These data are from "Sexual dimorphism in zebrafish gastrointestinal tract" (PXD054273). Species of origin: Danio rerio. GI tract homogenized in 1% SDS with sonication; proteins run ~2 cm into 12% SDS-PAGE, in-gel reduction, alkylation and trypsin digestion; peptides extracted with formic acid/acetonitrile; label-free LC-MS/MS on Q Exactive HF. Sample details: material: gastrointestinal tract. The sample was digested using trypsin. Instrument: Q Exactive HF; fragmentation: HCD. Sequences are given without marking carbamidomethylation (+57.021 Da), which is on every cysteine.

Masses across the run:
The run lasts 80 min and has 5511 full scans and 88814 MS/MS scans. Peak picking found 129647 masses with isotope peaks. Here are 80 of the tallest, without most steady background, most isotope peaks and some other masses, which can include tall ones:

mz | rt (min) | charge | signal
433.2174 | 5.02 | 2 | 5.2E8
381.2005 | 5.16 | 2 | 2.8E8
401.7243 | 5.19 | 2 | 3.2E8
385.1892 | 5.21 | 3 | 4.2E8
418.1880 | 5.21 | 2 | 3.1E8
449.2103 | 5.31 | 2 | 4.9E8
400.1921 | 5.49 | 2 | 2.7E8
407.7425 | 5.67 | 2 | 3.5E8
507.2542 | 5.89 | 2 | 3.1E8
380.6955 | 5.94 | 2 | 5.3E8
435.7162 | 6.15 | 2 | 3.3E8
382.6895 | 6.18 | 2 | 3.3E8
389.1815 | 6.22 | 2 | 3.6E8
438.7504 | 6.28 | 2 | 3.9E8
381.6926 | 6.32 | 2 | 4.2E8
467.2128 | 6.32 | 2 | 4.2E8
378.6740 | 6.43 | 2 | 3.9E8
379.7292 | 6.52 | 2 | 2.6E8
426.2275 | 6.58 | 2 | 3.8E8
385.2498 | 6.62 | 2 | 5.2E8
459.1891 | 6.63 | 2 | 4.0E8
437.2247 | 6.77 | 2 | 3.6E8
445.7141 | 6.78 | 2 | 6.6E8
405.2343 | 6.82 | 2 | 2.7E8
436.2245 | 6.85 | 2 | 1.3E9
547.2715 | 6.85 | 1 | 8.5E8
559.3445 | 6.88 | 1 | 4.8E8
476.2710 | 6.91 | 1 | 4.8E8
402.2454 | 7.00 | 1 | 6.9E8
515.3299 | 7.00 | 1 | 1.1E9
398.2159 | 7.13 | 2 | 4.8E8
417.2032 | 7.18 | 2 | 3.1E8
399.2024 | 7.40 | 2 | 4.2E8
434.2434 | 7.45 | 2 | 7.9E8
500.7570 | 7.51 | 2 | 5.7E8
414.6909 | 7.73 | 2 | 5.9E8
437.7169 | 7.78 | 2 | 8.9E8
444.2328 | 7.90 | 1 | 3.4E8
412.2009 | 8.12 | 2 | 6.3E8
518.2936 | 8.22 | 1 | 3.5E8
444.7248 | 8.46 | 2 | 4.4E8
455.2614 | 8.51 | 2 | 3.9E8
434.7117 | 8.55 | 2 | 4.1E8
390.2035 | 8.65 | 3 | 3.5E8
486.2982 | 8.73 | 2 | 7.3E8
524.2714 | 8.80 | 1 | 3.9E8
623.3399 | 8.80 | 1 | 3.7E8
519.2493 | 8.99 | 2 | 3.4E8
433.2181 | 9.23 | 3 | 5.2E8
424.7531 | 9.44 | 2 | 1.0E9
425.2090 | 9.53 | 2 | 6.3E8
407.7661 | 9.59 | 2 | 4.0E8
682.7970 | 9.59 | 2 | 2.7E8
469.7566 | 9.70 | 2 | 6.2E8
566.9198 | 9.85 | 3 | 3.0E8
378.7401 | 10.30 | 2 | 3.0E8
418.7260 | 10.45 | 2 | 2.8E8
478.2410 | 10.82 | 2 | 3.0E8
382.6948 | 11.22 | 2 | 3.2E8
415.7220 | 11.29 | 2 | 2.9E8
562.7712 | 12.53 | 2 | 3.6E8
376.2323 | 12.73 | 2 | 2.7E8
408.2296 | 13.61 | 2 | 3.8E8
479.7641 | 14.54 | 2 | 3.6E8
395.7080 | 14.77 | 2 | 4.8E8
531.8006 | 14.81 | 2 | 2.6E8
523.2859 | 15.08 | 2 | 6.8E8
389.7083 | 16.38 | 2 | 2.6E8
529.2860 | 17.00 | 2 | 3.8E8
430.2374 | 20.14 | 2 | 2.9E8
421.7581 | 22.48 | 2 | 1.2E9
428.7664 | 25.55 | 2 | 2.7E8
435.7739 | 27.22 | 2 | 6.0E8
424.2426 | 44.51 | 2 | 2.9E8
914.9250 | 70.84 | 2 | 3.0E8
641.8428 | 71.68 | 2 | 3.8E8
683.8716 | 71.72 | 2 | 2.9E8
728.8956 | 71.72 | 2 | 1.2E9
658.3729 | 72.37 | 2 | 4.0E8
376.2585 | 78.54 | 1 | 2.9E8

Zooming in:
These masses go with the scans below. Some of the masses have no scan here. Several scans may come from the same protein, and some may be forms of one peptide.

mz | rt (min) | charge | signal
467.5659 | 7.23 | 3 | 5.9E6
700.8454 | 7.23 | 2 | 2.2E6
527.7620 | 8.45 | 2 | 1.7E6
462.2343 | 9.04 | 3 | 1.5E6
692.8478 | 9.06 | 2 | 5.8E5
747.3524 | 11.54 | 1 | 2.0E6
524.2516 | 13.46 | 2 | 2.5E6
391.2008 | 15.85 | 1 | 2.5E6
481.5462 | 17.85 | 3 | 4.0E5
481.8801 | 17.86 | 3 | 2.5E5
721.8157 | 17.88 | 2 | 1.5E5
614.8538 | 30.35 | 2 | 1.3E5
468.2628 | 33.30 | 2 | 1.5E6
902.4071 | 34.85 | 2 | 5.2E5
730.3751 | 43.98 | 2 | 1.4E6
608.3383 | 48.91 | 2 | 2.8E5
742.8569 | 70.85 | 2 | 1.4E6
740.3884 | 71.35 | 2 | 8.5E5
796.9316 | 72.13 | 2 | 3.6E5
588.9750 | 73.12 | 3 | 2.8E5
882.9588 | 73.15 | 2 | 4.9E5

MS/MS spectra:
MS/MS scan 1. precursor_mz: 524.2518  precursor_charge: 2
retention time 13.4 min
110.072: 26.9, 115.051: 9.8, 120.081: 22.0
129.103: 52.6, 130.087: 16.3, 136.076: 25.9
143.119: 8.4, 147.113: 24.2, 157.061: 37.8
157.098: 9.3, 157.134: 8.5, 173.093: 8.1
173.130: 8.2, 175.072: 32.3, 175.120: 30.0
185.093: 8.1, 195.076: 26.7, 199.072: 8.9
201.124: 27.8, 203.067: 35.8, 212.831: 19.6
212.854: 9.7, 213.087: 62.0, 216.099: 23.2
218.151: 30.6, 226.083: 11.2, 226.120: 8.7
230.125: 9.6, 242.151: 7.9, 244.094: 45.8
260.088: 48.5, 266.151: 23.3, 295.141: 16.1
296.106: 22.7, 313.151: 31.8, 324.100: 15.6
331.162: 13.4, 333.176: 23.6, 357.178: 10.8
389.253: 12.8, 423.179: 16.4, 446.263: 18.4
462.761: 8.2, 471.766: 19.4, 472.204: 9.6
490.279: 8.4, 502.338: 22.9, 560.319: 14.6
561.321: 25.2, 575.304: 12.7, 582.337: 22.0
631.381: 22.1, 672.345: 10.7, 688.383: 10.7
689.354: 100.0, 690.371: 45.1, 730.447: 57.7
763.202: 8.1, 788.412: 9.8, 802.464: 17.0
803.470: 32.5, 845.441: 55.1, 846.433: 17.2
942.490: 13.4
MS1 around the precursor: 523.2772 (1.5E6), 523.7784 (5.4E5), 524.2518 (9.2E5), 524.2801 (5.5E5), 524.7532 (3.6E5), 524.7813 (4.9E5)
Best hit: SDGVNELDAK (firm, 99%)
From: a variant or close relative of Choline transporter-like protein 2 (slc44a2, Q7SYC9)
What each peak is:
- 147.113: y1
- 218.151: y2
- 333.176: y3
- 446.263: y4
- 575.304: y5
- 689.354: y6
- 788.412: y7
- 845.441: y8
- 203.067: b2
- 260.088: b3
- 129.103: y1-H2O
- 130.087: y1-NH3
- 201.124: y2-NH3
- 175.072: a2
- 357.178: internal NEL
- 472.204: internal NELD

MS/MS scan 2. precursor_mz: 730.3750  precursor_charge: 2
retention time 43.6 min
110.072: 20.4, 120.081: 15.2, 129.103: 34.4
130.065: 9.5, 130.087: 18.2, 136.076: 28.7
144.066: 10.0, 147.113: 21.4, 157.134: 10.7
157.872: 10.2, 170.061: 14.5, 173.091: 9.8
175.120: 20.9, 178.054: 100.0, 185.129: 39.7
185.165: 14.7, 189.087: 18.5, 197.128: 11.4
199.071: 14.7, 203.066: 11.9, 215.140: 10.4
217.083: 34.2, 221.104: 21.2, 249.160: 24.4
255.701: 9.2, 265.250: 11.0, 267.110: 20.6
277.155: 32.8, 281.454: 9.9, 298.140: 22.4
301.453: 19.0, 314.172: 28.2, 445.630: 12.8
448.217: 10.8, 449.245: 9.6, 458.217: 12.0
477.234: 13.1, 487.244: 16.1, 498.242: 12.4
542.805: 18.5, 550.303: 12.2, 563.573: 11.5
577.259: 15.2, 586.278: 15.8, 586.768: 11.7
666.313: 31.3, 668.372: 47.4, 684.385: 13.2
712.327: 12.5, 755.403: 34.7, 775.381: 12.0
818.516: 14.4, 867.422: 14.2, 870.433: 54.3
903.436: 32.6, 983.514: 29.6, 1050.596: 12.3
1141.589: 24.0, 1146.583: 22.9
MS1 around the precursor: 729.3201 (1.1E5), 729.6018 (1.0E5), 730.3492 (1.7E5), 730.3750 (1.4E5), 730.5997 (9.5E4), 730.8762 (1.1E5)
Best hit: LAEYLDSPEPAVR (firm, 99%)
From: Lysophospholipid acyltransferase 5 isoform X1 (lpcat3, A0AC58HGI7)
What each peak is:
- 175.120: y1
- 668.372: y6
- 755.403: y7
- 870.433: y8
- 983.514: y9
- 1146.583: y10
- 185.129: b2
- 314.172: b3
- 477.234: b4
- 157.134: a2
- 298.140: internal EPA
- 136.076: Imm-Y

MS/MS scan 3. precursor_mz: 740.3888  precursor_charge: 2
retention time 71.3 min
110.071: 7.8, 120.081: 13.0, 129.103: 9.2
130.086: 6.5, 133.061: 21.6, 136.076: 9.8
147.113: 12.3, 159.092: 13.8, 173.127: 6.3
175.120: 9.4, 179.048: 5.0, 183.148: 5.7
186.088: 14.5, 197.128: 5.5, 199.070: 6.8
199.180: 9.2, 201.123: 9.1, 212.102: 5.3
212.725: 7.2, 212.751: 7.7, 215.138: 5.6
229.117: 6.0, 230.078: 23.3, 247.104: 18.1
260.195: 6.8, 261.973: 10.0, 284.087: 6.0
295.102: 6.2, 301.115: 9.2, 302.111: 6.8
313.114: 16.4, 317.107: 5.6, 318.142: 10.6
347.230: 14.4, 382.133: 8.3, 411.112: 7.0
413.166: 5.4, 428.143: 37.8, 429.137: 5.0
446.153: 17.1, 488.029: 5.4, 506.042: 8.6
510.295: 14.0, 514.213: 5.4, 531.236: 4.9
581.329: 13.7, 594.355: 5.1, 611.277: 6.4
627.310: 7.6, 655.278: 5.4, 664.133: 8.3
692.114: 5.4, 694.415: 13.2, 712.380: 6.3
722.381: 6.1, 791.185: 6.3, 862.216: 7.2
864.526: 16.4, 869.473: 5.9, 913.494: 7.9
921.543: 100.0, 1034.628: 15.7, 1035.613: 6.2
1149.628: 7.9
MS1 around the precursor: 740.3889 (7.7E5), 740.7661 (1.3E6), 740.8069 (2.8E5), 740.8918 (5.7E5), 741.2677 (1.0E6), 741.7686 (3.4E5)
Best hit: ESNDIGGLLAYSLK (firm, 99%)
From: 26S proteasome non-ATPase regulatory subunit 1 (psmd1, F1QK93)
What each peak is:
- 147.113: y1
- 260.195: y2
- 347.230: y3
- 510.295: y4
- 581.329: y5
- 694.415: y6
- 864.526: y8
- 921.543: y9
- 1034.628: y10
- 446.153: b4
- 129.103: y1-H2O
- 130.086: y1-NH3
- 199.070: b2-H2O
- 313.114: b3-H2O
- 428.143: b4-H2O
- 173.127: internal SL-CO
- 201.123: internal SL
- 229.117: internal DI
- 230.078: internal ND
- 317.107: internal SND
- 136.076: Imm-Y

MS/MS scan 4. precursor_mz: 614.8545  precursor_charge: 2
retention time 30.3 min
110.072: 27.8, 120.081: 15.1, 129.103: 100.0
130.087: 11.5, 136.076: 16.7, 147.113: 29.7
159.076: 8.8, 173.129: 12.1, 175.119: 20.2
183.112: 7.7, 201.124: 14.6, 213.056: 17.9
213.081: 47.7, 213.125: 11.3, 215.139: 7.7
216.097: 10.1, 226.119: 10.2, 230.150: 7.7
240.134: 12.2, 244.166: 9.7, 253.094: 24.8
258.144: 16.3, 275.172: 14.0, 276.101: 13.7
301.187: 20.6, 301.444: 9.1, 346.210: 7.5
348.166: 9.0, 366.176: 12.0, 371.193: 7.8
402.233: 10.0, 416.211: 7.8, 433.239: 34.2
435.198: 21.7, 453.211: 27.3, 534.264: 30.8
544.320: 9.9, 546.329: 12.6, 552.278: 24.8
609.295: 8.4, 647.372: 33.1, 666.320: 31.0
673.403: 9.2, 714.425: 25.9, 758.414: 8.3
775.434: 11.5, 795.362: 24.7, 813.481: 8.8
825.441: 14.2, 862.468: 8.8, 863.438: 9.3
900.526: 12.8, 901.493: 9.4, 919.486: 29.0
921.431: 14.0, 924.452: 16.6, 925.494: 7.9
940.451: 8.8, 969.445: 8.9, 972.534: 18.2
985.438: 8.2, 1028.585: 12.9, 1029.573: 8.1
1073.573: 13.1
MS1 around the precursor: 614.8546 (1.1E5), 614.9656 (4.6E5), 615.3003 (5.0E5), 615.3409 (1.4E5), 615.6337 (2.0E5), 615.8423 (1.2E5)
Best hit: VTGASVGIGAAVAR (firm, 99%)
From: Dehydrogenase/reductase SDR family member 11 (dhrs11a, A5WUM7)
What each peak is:
- 175.119: y1
- 544.320: y6
- 714.425: y8
- 900.526: y10
- 1028.585: y12
- 201.124: b2
- 258.144: b3
- 416.211: b5
- 183.112: b2-H2O
- 240.134: b3-H2O
- 173.129: a2
- 230.150: a3

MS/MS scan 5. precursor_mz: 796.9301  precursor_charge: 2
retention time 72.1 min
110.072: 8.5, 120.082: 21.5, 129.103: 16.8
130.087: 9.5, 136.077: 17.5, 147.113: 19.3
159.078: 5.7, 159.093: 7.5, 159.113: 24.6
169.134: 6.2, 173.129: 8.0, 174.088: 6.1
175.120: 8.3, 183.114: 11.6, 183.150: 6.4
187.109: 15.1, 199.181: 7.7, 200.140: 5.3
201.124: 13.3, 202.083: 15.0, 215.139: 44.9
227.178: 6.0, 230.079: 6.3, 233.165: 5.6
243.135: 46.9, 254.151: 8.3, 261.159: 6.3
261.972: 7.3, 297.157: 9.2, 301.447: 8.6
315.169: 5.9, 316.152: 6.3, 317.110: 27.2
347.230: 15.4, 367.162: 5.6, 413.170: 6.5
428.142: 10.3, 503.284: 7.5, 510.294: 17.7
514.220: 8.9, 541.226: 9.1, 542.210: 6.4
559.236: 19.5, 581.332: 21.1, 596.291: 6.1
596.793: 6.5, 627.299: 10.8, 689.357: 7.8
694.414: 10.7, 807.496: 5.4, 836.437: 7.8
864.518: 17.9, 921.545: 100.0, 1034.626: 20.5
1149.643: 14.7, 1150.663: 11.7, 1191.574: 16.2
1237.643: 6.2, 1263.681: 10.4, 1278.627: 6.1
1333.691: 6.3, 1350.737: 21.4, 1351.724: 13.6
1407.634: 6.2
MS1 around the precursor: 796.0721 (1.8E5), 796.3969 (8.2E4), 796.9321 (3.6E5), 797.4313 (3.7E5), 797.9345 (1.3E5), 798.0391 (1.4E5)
Against scan 3, the neutral mass is about 113.08 Da heavier. Recurring here: scan 3's y1, y3, y4, y5, y6, y8, y9 and y10. Shifted by that mass: scan 3's b4 to 559.236 (b5 here).
Best hit: LESNDIGGLLAYSLK (firm, 99%)
From: 26S proteasome non-ATPase regulatory subunit 1 (psmd1, F1QK93)
What each peak is:
- 147.113: y1
- 347.230: y3
- 510.294: y4
- 581.332: y5
- 694.414: y6
- 807.496: y7
- 864.518: y8
- 921.545: y9
- 1034.626: y10
- 1149.643: y11
- 1263.681: y12
- 1350.737: y13
- 243.135: b2
- 559.236: b5
- 129.103: y1-H2O
- 130.087: y1-NH3
- 1333.691: y13-NH3
- 541.226: b5-H2O
- 542.210: b5-NH3
- 215.139: a2
- 173.129: internal SL-CO
- 174.088: internal SN-CO
- 183.114: internal SL-H2O
- 199.181: internal LL-CO
- 201.124: internal SL
- 202.083: internal SN
- 227.178: internal LL
- 230.079: internal ND
- 317.110: internal SND
- 136.077: Imm-Y

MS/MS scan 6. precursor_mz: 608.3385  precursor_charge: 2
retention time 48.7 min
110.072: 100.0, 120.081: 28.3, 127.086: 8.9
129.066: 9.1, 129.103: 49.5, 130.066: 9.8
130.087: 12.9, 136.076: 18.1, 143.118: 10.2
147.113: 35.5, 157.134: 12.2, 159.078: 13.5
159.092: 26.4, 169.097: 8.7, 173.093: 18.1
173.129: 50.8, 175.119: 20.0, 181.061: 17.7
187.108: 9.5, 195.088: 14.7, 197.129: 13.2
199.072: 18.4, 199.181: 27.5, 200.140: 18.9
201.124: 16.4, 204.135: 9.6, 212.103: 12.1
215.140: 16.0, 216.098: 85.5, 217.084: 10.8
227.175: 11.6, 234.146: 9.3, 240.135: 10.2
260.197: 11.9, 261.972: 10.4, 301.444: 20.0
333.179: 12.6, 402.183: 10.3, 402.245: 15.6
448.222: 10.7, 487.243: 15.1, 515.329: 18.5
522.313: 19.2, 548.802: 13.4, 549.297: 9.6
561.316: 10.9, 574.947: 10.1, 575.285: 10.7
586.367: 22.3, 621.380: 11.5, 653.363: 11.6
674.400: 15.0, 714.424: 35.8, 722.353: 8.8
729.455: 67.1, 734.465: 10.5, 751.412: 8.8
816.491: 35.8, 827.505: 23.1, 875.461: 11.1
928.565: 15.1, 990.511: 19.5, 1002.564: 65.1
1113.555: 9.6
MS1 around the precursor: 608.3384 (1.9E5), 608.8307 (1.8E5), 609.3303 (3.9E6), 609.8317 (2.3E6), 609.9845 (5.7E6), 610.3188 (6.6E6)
Best hit: ASETLQAIINR (good, 90%)
From: 5'-AMP-activated protein kinase subunit gamma-1 (prkag1, Q6PCS7)
What each peak is:
- 175.119: y1
- 402.245: y3
- 515.329: y4
- 586.367: y5
- 714.424: y6
- 827.505: y7
- 928.565: y8
- 159.078: b2

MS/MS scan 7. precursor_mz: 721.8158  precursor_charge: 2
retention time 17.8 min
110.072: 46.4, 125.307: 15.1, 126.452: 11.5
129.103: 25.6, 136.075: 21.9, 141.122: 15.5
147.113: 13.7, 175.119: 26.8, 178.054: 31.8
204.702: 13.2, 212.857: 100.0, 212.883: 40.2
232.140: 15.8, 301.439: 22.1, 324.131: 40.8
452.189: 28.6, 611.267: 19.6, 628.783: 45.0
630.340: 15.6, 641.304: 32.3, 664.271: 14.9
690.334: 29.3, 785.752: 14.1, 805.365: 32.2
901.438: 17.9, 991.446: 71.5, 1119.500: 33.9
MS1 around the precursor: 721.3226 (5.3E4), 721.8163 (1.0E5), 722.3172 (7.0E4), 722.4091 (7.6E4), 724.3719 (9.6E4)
Best hit: GEHQWDACANVR (firm, 99%)
From: Lysophospholipid acyltransferase 5 isoform X1 (lpcat3, A0AC58HGI7)
What each peak is:
- 175.119: y1
- 690.334: y6
- 805.365: y7
- 991.446: y8
- 1119.500: y9
- 628.783: y10^2
- 324.131: b3
- 452.189: b4
- 110.072: Imm-H

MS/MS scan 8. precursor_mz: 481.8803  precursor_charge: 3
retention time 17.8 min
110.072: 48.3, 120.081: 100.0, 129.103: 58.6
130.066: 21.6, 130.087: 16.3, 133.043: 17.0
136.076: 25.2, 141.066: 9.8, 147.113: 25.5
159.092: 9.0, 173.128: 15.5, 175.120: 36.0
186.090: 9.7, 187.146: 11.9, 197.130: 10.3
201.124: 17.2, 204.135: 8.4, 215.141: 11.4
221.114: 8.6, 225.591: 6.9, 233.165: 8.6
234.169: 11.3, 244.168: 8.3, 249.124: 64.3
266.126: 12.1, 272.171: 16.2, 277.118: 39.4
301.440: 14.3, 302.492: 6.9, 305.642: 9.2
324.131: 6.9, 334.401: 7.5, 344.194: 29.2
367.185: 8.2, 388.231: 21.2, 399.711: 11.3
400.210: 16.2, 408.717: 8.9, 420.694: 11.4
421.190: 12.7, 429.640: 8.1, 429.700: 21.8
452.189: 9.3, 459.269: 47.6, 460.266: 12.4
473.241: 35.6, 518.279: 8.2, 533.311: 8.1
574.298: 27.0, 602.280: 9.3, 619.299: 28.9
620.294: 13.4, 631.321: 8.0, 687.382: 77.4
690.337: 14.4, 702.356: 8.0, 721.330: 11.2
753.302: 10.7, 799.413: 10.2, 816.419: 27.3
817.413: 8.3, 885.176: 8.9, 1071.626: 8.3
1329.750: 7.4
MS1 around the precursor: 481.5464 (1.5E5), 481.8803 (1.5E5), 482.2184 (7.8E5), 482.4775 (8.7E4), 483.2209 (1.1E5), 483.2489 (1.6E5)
Best hit: GEHQWDACANVR isolated at M+1 (firm, 99%)
From: Lysophospholipid acyltransferase 5 isoform X1 (lpcat3, A0AC58HGI7)
What each peak is:
- 175.120: y1
- 388.231: y3
- 459.269: y4
- 619.299: y5
- 690.337: y6
- 324.131: b3
- 452.189: b4
- 753.302: b6
- 110.072: Imm-H
- 133.043: Imm-C(cam)
- 159.092: Imm-W

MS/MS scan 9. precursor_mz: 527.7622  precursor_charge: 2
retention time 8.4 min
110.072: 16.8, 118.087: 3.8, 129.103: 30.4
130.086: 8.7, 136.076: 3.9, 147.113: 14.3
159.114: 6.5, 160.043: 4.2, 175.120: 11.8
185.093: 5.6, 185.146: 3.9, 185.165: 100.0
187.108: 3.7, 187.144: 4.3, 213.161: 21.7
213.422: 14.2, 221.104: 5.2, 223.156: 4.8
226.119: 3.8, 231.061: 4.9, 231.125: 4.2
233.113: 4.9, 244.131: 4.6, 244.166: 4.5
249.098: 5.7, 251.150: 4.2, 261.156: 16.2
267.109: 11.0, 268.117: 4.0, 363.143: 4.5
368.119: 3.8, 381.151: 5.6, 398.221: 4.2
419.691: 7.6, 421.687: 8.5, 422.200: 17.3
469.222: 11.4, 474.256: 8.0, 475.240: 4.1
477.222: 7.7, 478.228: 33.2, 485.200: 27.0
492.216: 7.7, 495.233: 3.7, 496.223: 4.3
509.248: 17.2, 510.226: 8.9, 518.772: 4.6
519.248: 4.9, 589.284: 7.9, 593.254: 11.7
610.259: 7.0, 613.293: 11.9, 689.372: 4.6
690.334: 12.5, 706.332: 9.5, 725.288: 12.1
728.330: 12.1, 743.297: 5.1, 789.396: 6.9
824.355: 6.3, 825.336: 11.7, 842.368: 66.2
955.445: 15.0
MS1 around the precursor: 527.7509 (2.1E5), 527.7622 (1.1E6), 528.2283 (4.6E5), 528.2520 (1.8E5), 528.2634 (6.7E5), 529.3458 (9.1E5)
Best hit: VINDKHDDV (firm, 99%)
From: 26S proteasome non-ATPase regulatory subunit 1 (psmd1, F1QK93)
What each peak is:
- 118.087: y1
- 233.113: y2
- 485.200: y4
- 613.293: y5
- 728.330: y6
- 842.368: y7
- 421.687: y7^2
- 955.445: y8
- 478.228: y8^2
- 213.161: b2
- 469.222: b8^2
- 824.355: y7-H2O
- 825.336: y7-NH3
- 689.372: b6-H2O
- 185.165: a2
- 519.248: parent-NH3^2
- 231.061: internal DD
- 244.131: internal DK
- 368.119: internal HDD
- 495.233: internal NDKH
- 110.072: Imm-H

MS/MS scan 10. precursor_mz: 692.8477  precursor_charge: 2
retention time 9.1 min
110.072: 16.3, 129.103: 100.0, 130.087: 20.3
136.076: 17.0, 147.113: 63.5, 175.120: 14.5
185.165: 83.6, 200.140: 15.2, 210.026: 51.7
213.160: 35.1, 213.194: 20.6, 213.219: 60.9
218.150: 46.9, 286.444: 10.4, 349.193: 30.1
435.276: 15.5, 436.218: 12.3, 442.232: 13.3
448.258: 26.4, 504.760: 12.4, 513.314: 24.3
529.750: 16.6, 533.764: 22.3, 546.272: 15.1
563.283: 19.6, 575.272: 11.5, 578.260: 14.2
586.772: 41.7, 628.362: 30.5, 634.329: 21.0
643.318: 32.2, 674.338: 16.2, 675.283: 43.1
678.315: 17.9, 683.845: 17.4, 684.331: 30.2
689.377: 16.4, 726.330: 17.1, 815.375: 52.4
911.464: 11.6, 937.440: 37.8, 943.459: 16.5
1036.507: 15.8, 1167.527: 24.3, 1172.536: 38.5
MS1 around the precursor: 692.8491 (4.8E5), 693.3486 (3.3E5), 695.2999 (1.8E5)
Compared with scan 9, this peptide measures about 330.17 Da heavier. The peaks in common include scan 9's b2. Moved by the same mass: scan 9's y1 to 448.258 (y4 here), y2 to 563.283 (y5 here), y4 to 815.375 (y7 here), y5 to 943.459 (y8 here), y7 to 1172.536 (y10 here).
Best hit: VINDKHDDVMAK (firm, 99%)
From: 26S proteasome non-ATPase regulatory subunit 1 (psmd1, F1QK93)
What each peak is:
- 147.113: y1
- 218.150: y2
- 349.193: y3
- 448.258: y4
- 563.283: y5
- 678.315: y6
- 815.375: y7
- 943.459: y8
- 529.750: y9^2
- 1172.536: y10
- 586.772: y10^2
- 643.318: y11^2
- 213.160: b2
- 442.232: b4
- 937.440: b8
- 1036.507: b9
- 129.103: y1-H2O
- 130.087: y1-NH3
- 200.140: y2-H2O
- 578.260: y10-NH3^2
- 689.377: b6-H2O
- 575.272: b10-H2O^2
- 185.165: a2
- 683.845: parent-H2O^2
- 684.331: parent-NH3^2
- 110.072: Imm-H

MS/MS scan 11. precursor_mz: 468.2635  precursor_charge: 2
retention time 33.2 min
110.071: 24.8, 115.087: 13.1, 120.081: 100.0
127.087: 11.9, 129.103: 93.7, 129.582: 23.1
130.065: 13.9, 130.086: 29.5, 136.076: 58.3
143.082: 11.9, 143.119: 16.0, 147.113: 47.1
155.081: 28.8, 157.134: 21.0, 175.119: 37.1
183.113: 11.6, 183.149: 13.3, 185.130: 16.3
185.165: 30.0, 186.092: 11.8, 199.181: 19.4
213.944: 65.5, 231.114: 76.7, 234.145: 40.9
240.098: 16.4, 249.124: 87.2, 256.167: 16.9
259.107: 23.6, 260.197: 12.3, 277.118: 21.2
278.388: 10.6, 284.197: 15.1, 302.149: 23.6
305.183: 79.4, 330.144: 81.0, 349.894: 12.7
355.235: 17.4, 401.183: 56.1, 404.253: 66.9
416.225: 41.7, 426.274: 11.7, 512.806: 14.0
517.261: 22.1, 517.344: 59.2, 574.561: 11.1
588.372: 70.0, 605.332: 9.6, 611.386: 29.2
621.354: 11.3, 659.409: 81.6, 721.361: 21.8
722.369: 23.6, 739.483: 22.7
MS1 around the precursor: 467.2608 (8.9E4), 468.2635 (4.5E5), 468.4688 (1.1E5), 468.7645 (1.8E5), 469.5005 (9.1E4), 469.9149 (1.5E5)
Best hit: EFAALVASK (firm, 99%)
From: 26S proteasome non-ATPase regulatory subunit 1 (psmd1, F1QK93)
What each peak is:
- 147.113: y1
- 234.145: y2
- 305.183: y3
- 404.253: y4
- 588.372: y6
- 659.409: y7
- 277.118: b2
- 129.103: y1-H2O
- 130.086: y1-NH3
- 259.107: b2-H2O
- 330.144: b3-H2O
- 401.183: b4-H2O
- 249.124: a2
- 115.087: internal AA-CO
- 143.082: internal AA
- 157.134: internal AL-CO
- 185.130: internal AL
- 256.167: internal AAL
- 284.197: internal ALV
- 355.235: internal AALV
- 120.081: Imm-F

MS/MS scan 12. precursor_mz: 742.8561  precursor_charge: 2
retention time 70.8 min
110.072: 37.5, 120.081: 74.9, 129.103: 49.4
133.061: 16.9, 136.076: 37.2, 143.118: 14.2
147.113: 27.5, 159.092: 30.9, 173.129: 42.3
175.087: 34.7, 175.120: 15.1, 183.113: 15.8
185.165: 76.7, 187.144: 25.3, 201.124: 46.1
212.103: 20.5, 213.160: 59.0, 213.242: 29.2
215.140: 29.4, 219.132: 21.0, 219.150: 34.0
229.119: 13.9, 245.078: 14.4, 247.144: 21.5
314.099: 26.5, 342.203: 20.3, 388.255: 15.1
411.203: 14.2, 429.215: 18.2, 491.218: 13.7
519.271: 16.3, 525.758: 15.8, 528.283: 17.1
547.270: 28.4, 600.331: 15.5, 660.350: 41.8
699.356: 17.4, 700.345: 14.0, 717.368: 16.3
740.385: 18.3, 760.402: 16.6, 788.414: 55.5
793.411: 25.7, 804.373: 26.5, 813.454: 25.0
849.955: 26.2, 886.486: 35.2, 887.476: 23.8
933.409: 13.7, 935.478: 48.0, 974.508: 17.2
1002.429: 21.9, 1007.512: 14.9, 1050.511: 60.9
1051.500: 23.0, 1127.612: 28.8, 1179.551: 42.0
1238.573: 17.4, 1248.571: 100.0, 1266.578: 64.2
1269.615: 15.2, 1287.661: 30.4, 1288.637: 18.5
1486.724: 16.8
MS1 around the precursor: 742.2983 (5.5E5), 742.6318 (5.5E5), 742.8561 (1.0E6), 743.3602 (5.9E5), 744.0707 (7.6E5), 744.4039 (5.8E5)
Best hit: VFYHLGAFDESLS (firm, 99%)
From: 26S proteasome non-ATPase regulatory subunit 1 (psmd1, F1QK93)
What each peak is:
- 219.132: y2
- 1238.573: y11
- 247.144: b2
- 547.270: b4
- 660.350: b5
- 717.368: b6
- 788.414: b7
- 935.478: b8
- 1050.511: b9
- 525.758: b9^2
- 1179.551: b10
- 1266.578: b11
- 201.124: y2-H2O
- 699.356: b6-H2O
- 1248.571: b11-H2O
- 219.150: a2
- 519.271: a4
- 245.078: internal DE
- 110.072: Imm-H
- 120.081: Imm-F
- 136.076: Imm-Y

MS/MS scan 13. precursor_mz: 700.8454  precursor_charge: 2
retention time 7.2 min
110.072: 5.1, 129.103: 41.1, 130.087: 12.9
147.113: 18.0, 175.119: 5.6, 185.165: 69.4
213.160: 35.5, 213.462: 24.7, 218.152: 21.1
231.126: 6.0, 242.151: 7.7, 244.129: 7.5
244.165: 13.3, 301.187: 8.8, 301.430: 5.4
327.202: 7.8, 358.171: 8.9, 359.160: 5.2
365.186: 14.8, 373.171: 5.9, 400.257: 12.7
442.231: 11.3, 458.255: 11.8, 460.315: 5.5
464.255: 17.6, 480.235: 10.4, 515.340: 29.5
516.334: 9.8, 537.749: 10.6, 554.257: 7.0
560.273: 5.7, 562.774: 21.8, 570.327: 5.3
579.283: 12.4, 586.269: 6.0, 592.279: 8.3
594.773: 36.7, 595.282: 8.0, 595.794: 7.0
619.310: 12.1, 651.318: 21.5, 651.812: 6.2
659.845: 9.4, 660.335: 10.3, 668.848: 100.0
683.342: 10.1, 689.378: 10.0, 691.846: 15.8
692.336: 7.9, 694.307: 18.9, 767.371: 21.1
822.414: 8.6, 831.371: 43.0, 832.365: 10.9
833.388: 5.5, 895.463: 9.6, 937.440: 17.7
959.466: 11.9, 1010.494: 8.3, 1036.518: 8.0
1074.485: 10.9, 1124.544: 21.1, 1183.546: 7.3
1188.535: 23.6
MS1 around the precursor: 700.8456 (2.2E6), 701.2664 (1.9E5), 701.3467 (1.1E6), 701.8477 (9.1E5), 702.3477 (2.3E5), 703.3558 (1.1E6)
Relative to scan 10, the neutral mass is about 16.00 Da heavier. Shared peaks include scan 10's b2, b4, b8, b9, y1 and y2. Shifted by that mass: that scan's y3 to 365.186, y4 to 464.255, y5 to 579.283, y6 to 694.307, y7 to 831.371.
Best hit: VINDKHDDVM[Oxidation]AK (firm, 99%)
From: 26S proteasome non-ATPase regulatory subunit 1 (psmd1, F1QK93)
What each peak is:
- 147.113: y1
- 218.152: y2
- 365.186: y3
- 464.255: y4
- 579.283: y5
- 694.307: y6
- 831.371: y7
- 959.466: y8
- 480.235: y8^2
- 1074.485: y9
- 537.749: y9^2
- 1188.535: y10
- 594.773: y10^2
- 651.318: y11^2
- 213.160: b2
- 327.202: b3
- 442.231: b4
- 570.327: b5
- 822.414: b7
- 937.440: b8
- 1036.518: b9
- 1183.546: b10
- 592.279: b10^2
- 129.103: y1-H2O
- 130.087: y1-NH3
- 301.187: y3-CH4SO
- 400.257: y4-CH4SO
- 767.371: y7-CH4SO
- 895.463: y8-CH4SO
- 1010.494: y9-CH4SO
- 1124.544: y10-CH4SO
- 562.774: y10-CH4SO^2
- 619.310: y11-CH4SO^2
- 689.378: b6-H2O
- 185.165: a2
- 668.848: parent-CH4SO^2
- 691.846: parent-H2O^2
- 692.336: parent-NH3^2
- 244.129: internal DK
- 358.171: internal NDK
- 110.072: Imm-H

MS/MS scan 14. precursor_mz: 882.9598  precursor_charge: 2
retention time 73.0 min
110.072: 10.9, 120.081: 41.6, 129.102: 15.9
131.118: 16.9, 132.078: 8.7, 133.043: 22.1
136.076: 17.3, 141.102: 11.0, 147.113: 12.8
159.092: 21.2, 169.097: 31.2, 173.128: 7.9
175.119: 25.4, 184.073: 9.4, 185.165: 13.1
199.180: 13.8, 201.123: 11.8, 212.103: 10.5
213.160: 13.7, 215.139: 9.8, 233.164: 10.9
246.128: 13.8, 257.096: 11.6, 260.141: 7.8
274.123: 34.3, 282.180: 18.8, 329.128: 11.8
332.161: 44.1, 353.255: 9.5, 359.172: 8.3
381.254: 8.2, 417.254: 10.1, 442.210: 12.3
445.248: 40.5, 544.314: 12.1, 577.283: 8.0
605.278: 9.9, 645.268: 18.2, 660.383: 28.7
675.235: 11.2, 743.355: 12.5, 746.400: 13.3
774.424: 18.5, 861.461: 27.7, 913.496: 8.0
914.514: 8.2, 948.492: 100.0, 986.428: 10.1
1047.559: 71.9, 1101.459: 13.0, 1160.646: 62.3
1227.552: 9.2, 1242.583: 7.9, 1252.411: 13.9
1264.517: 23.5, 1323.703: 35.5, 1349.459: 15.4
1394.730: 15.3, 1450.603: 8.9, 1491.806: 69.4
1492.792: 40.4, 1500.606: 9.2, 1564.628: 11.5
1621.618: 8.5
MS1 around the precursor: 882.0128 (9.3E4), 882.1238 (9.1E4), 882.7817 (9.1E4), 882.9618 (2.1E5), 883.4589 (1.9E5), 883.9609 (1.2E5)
Best hit: LCPAYLVSSNPFLQR (firm, 99%)
From: Choline transporter-like protein 2 (slc44a2, Q7SYC9)
What each peak is:
- 175.119: y1
- 660.383: y5
- 774.424: y6
- 861.461: y7
- 948.492: y8
- 1047.559: y9
- 1160.646: y10
- 1323.703: y11
- 1394.730: y12
- 1491.806: y13
- 746.400: y13^2
- 274.123: b2
- 442.210: b4
- 605.278: b5
- 246.128: a2
- 577.283: a5
- 141.102: internal PA-CO
- 169.097: internal PA
- 185.165: internal LV-CO
- 212.103: internal NP
- 213.160: internal LV
- 329.128: internal CPA
- 332.161: internal PAY
- 359.172: internal NPF
- 445.248: internal PAYL
- 544.314: internal PAYLV
- 120.081: Imm-F
- 133.043: Imm-C(cam)
- 136.076: Imm-Y

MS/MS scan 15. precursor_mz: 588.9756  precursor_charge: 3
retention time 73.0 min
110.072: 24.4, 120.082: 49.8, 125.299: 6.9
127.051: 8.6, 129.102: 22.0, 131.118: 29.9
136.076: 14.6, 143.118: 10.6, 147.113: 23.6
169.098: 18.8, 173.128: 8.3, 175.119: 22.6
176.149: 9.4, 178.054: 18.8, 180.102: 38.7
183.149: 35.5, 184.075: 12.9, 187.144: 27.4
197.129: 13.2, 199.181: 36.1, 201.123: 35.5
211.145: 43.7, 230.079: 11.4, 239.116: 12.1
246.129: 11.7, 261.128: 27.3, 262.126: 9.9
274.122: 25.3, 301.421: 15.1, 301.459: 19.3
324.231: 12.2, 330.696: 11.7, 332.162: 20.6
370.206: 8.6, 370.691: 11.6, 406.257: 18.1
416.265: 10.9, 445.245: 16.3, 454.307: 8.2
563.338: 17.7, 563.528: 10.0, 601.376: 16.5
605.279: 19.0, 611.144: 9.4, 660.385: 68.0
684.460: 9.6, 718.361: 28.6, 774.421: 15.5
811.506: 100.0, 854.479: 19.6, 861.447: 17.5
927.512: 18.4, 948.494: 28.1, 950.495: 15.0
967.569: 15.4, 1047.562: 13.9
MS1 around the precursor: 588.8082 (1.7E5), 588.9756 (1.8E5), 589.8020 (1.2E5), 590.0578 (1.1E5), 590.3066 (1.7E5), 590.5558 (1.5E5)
The same neutral mass as scan 14, at another charge and at about the same time. The peaks in common include scan 14's b2, b5, y1, y5, y6, y8 and y9.
Best hit: LCPAYLVSSNPFLQR (firm, 99%)
From: Choline transporter-like protein 2 (slc44a2, Q7SYC9)
What each peak is:
- 175.119: y1
- 416.265: y3
- 563.338: y4
- 660.385: y5
- 330.696: y5^2
- 774.421: y6
- 948.494: y8
- 1047.562: y9
- 274.122: b2
- 605.279: b5
- 718.361: b6
- 246.129: a2
- 332.162: internal PAY
- 445.245: internal PAYL
- 120.082: Imm-F
- 136.076: Imm-Y

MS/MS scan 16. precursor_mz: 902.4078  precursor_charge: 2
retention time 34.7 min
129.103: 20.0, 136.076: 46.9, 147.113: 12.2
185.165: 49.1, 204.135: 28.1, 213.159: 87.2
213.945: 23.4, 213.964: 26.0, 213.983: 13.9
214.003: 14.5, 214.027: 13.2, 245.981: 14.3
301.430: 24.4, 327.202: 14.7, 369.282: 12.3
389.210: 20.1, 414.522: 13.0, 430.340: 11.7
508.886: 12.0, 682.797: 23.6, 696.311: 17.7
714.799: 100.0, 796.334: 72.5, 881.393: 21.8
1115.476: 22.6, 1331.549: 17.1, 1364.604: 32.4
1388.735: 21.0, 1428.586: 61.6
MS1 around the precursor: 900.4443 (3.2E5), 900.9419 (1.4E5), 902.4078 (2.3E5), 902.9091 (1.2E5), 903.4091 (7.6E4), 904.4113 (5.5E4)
Best hit: VIYPTDSM[Oxidation]GQFCGQGK (firm, 99%)
From: Choline transporter-like protein 2 (slc44a2, Q7SYC9)
What each peak is:
- 147.113: y1
- 204.135: y2
- 389.210: y4
- 696.311: y6
- 881.393: y8
- 1115.476: y10
- 1331.549: y12
- 1428.586: y13
- 714.799: y13^2
- 796.334: y14^2
- 213.159: b2
- 129.103: y1-H2O
- 682.797: y13-CH4SO^2
- 185.165: a2
- 136.076: Imm-Y

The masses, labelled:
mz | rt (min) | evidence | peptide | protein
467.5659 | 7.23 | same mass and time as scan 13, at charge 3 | VINDKHDDVM[Oxidation]AK | psmd1
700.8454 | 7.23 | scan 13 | VINDKHDDVM[Oxidation]AK | psmd1
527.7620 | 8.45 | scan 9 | VINDKHDDV | psmd1
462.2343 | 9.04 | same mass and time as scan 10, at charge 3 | VINDKHDDVMAK | psmd1
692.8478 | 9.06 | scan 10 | VINDKHDDVMAK | psmd1
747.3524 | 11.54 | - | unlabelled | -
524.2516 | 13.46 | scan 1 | SDGVNELDAK | a variant or close relative of slc44a2
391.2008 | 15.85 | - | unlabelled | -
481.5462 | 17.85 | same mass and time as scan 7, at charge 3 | GEHQWDACANVR | lpcat3
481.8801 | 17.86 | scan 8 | GEHQWDACANVR isolated at M+1 | lpcat3
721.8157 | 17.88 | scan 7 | GEHQWDACANVR | lpcat3
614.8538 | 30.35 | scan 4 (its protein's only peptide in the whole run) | VTGASVGIGAAVAR | dhrs11a (rests on one peptide)
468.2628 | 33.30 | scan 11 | EFAALVASK | psmd1
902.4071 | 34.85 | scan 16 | VIYPTDSM[Oxidation]GQFCGQGK | slc44a2
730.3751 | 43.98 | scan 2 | LAEYLDSPEPAVR | lpcat3
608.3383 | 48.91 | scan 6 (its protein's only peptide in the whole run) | ASETLQAIINR | prkag1 (rests on one peptide)
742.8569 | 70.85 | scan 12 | VFYHLGAFDESLS | psmd1
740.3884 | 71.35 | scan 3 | ESNDIGGLLAYSLK | psmd1
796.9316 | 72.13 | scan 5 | LESNDIGGLLAYSLK | psmd1
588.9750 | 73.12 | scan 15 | LCPAYLVSSNPFLQR | slc44a2
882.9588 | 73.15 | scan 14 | LCPAYLVSSNPFLQR | slc44a2

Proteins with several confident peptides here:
- Scans 1, 14, 15 and 16: 3 peptides of Choline transporter-like protein 2 (slc44a2, Q7SYC9) or of its close relatives.
- Scans 2, 7 and 8: 2 peptides of Lysophospholipid acyltransferase 5 isoform X1 (lpcat3, A0AC58HGI7). These scans cover residues 9-21 and 288-299 of its 466 residues.
- Scans 3, 5, 9, 10, 11, 12 and 13: 6 peptides of 26S proteasome non-ATPase regulatory subunit 1 (psmd1, F1QK93). These scans cover residues 58-79, 169-183 and 717-728 of its 964 residues.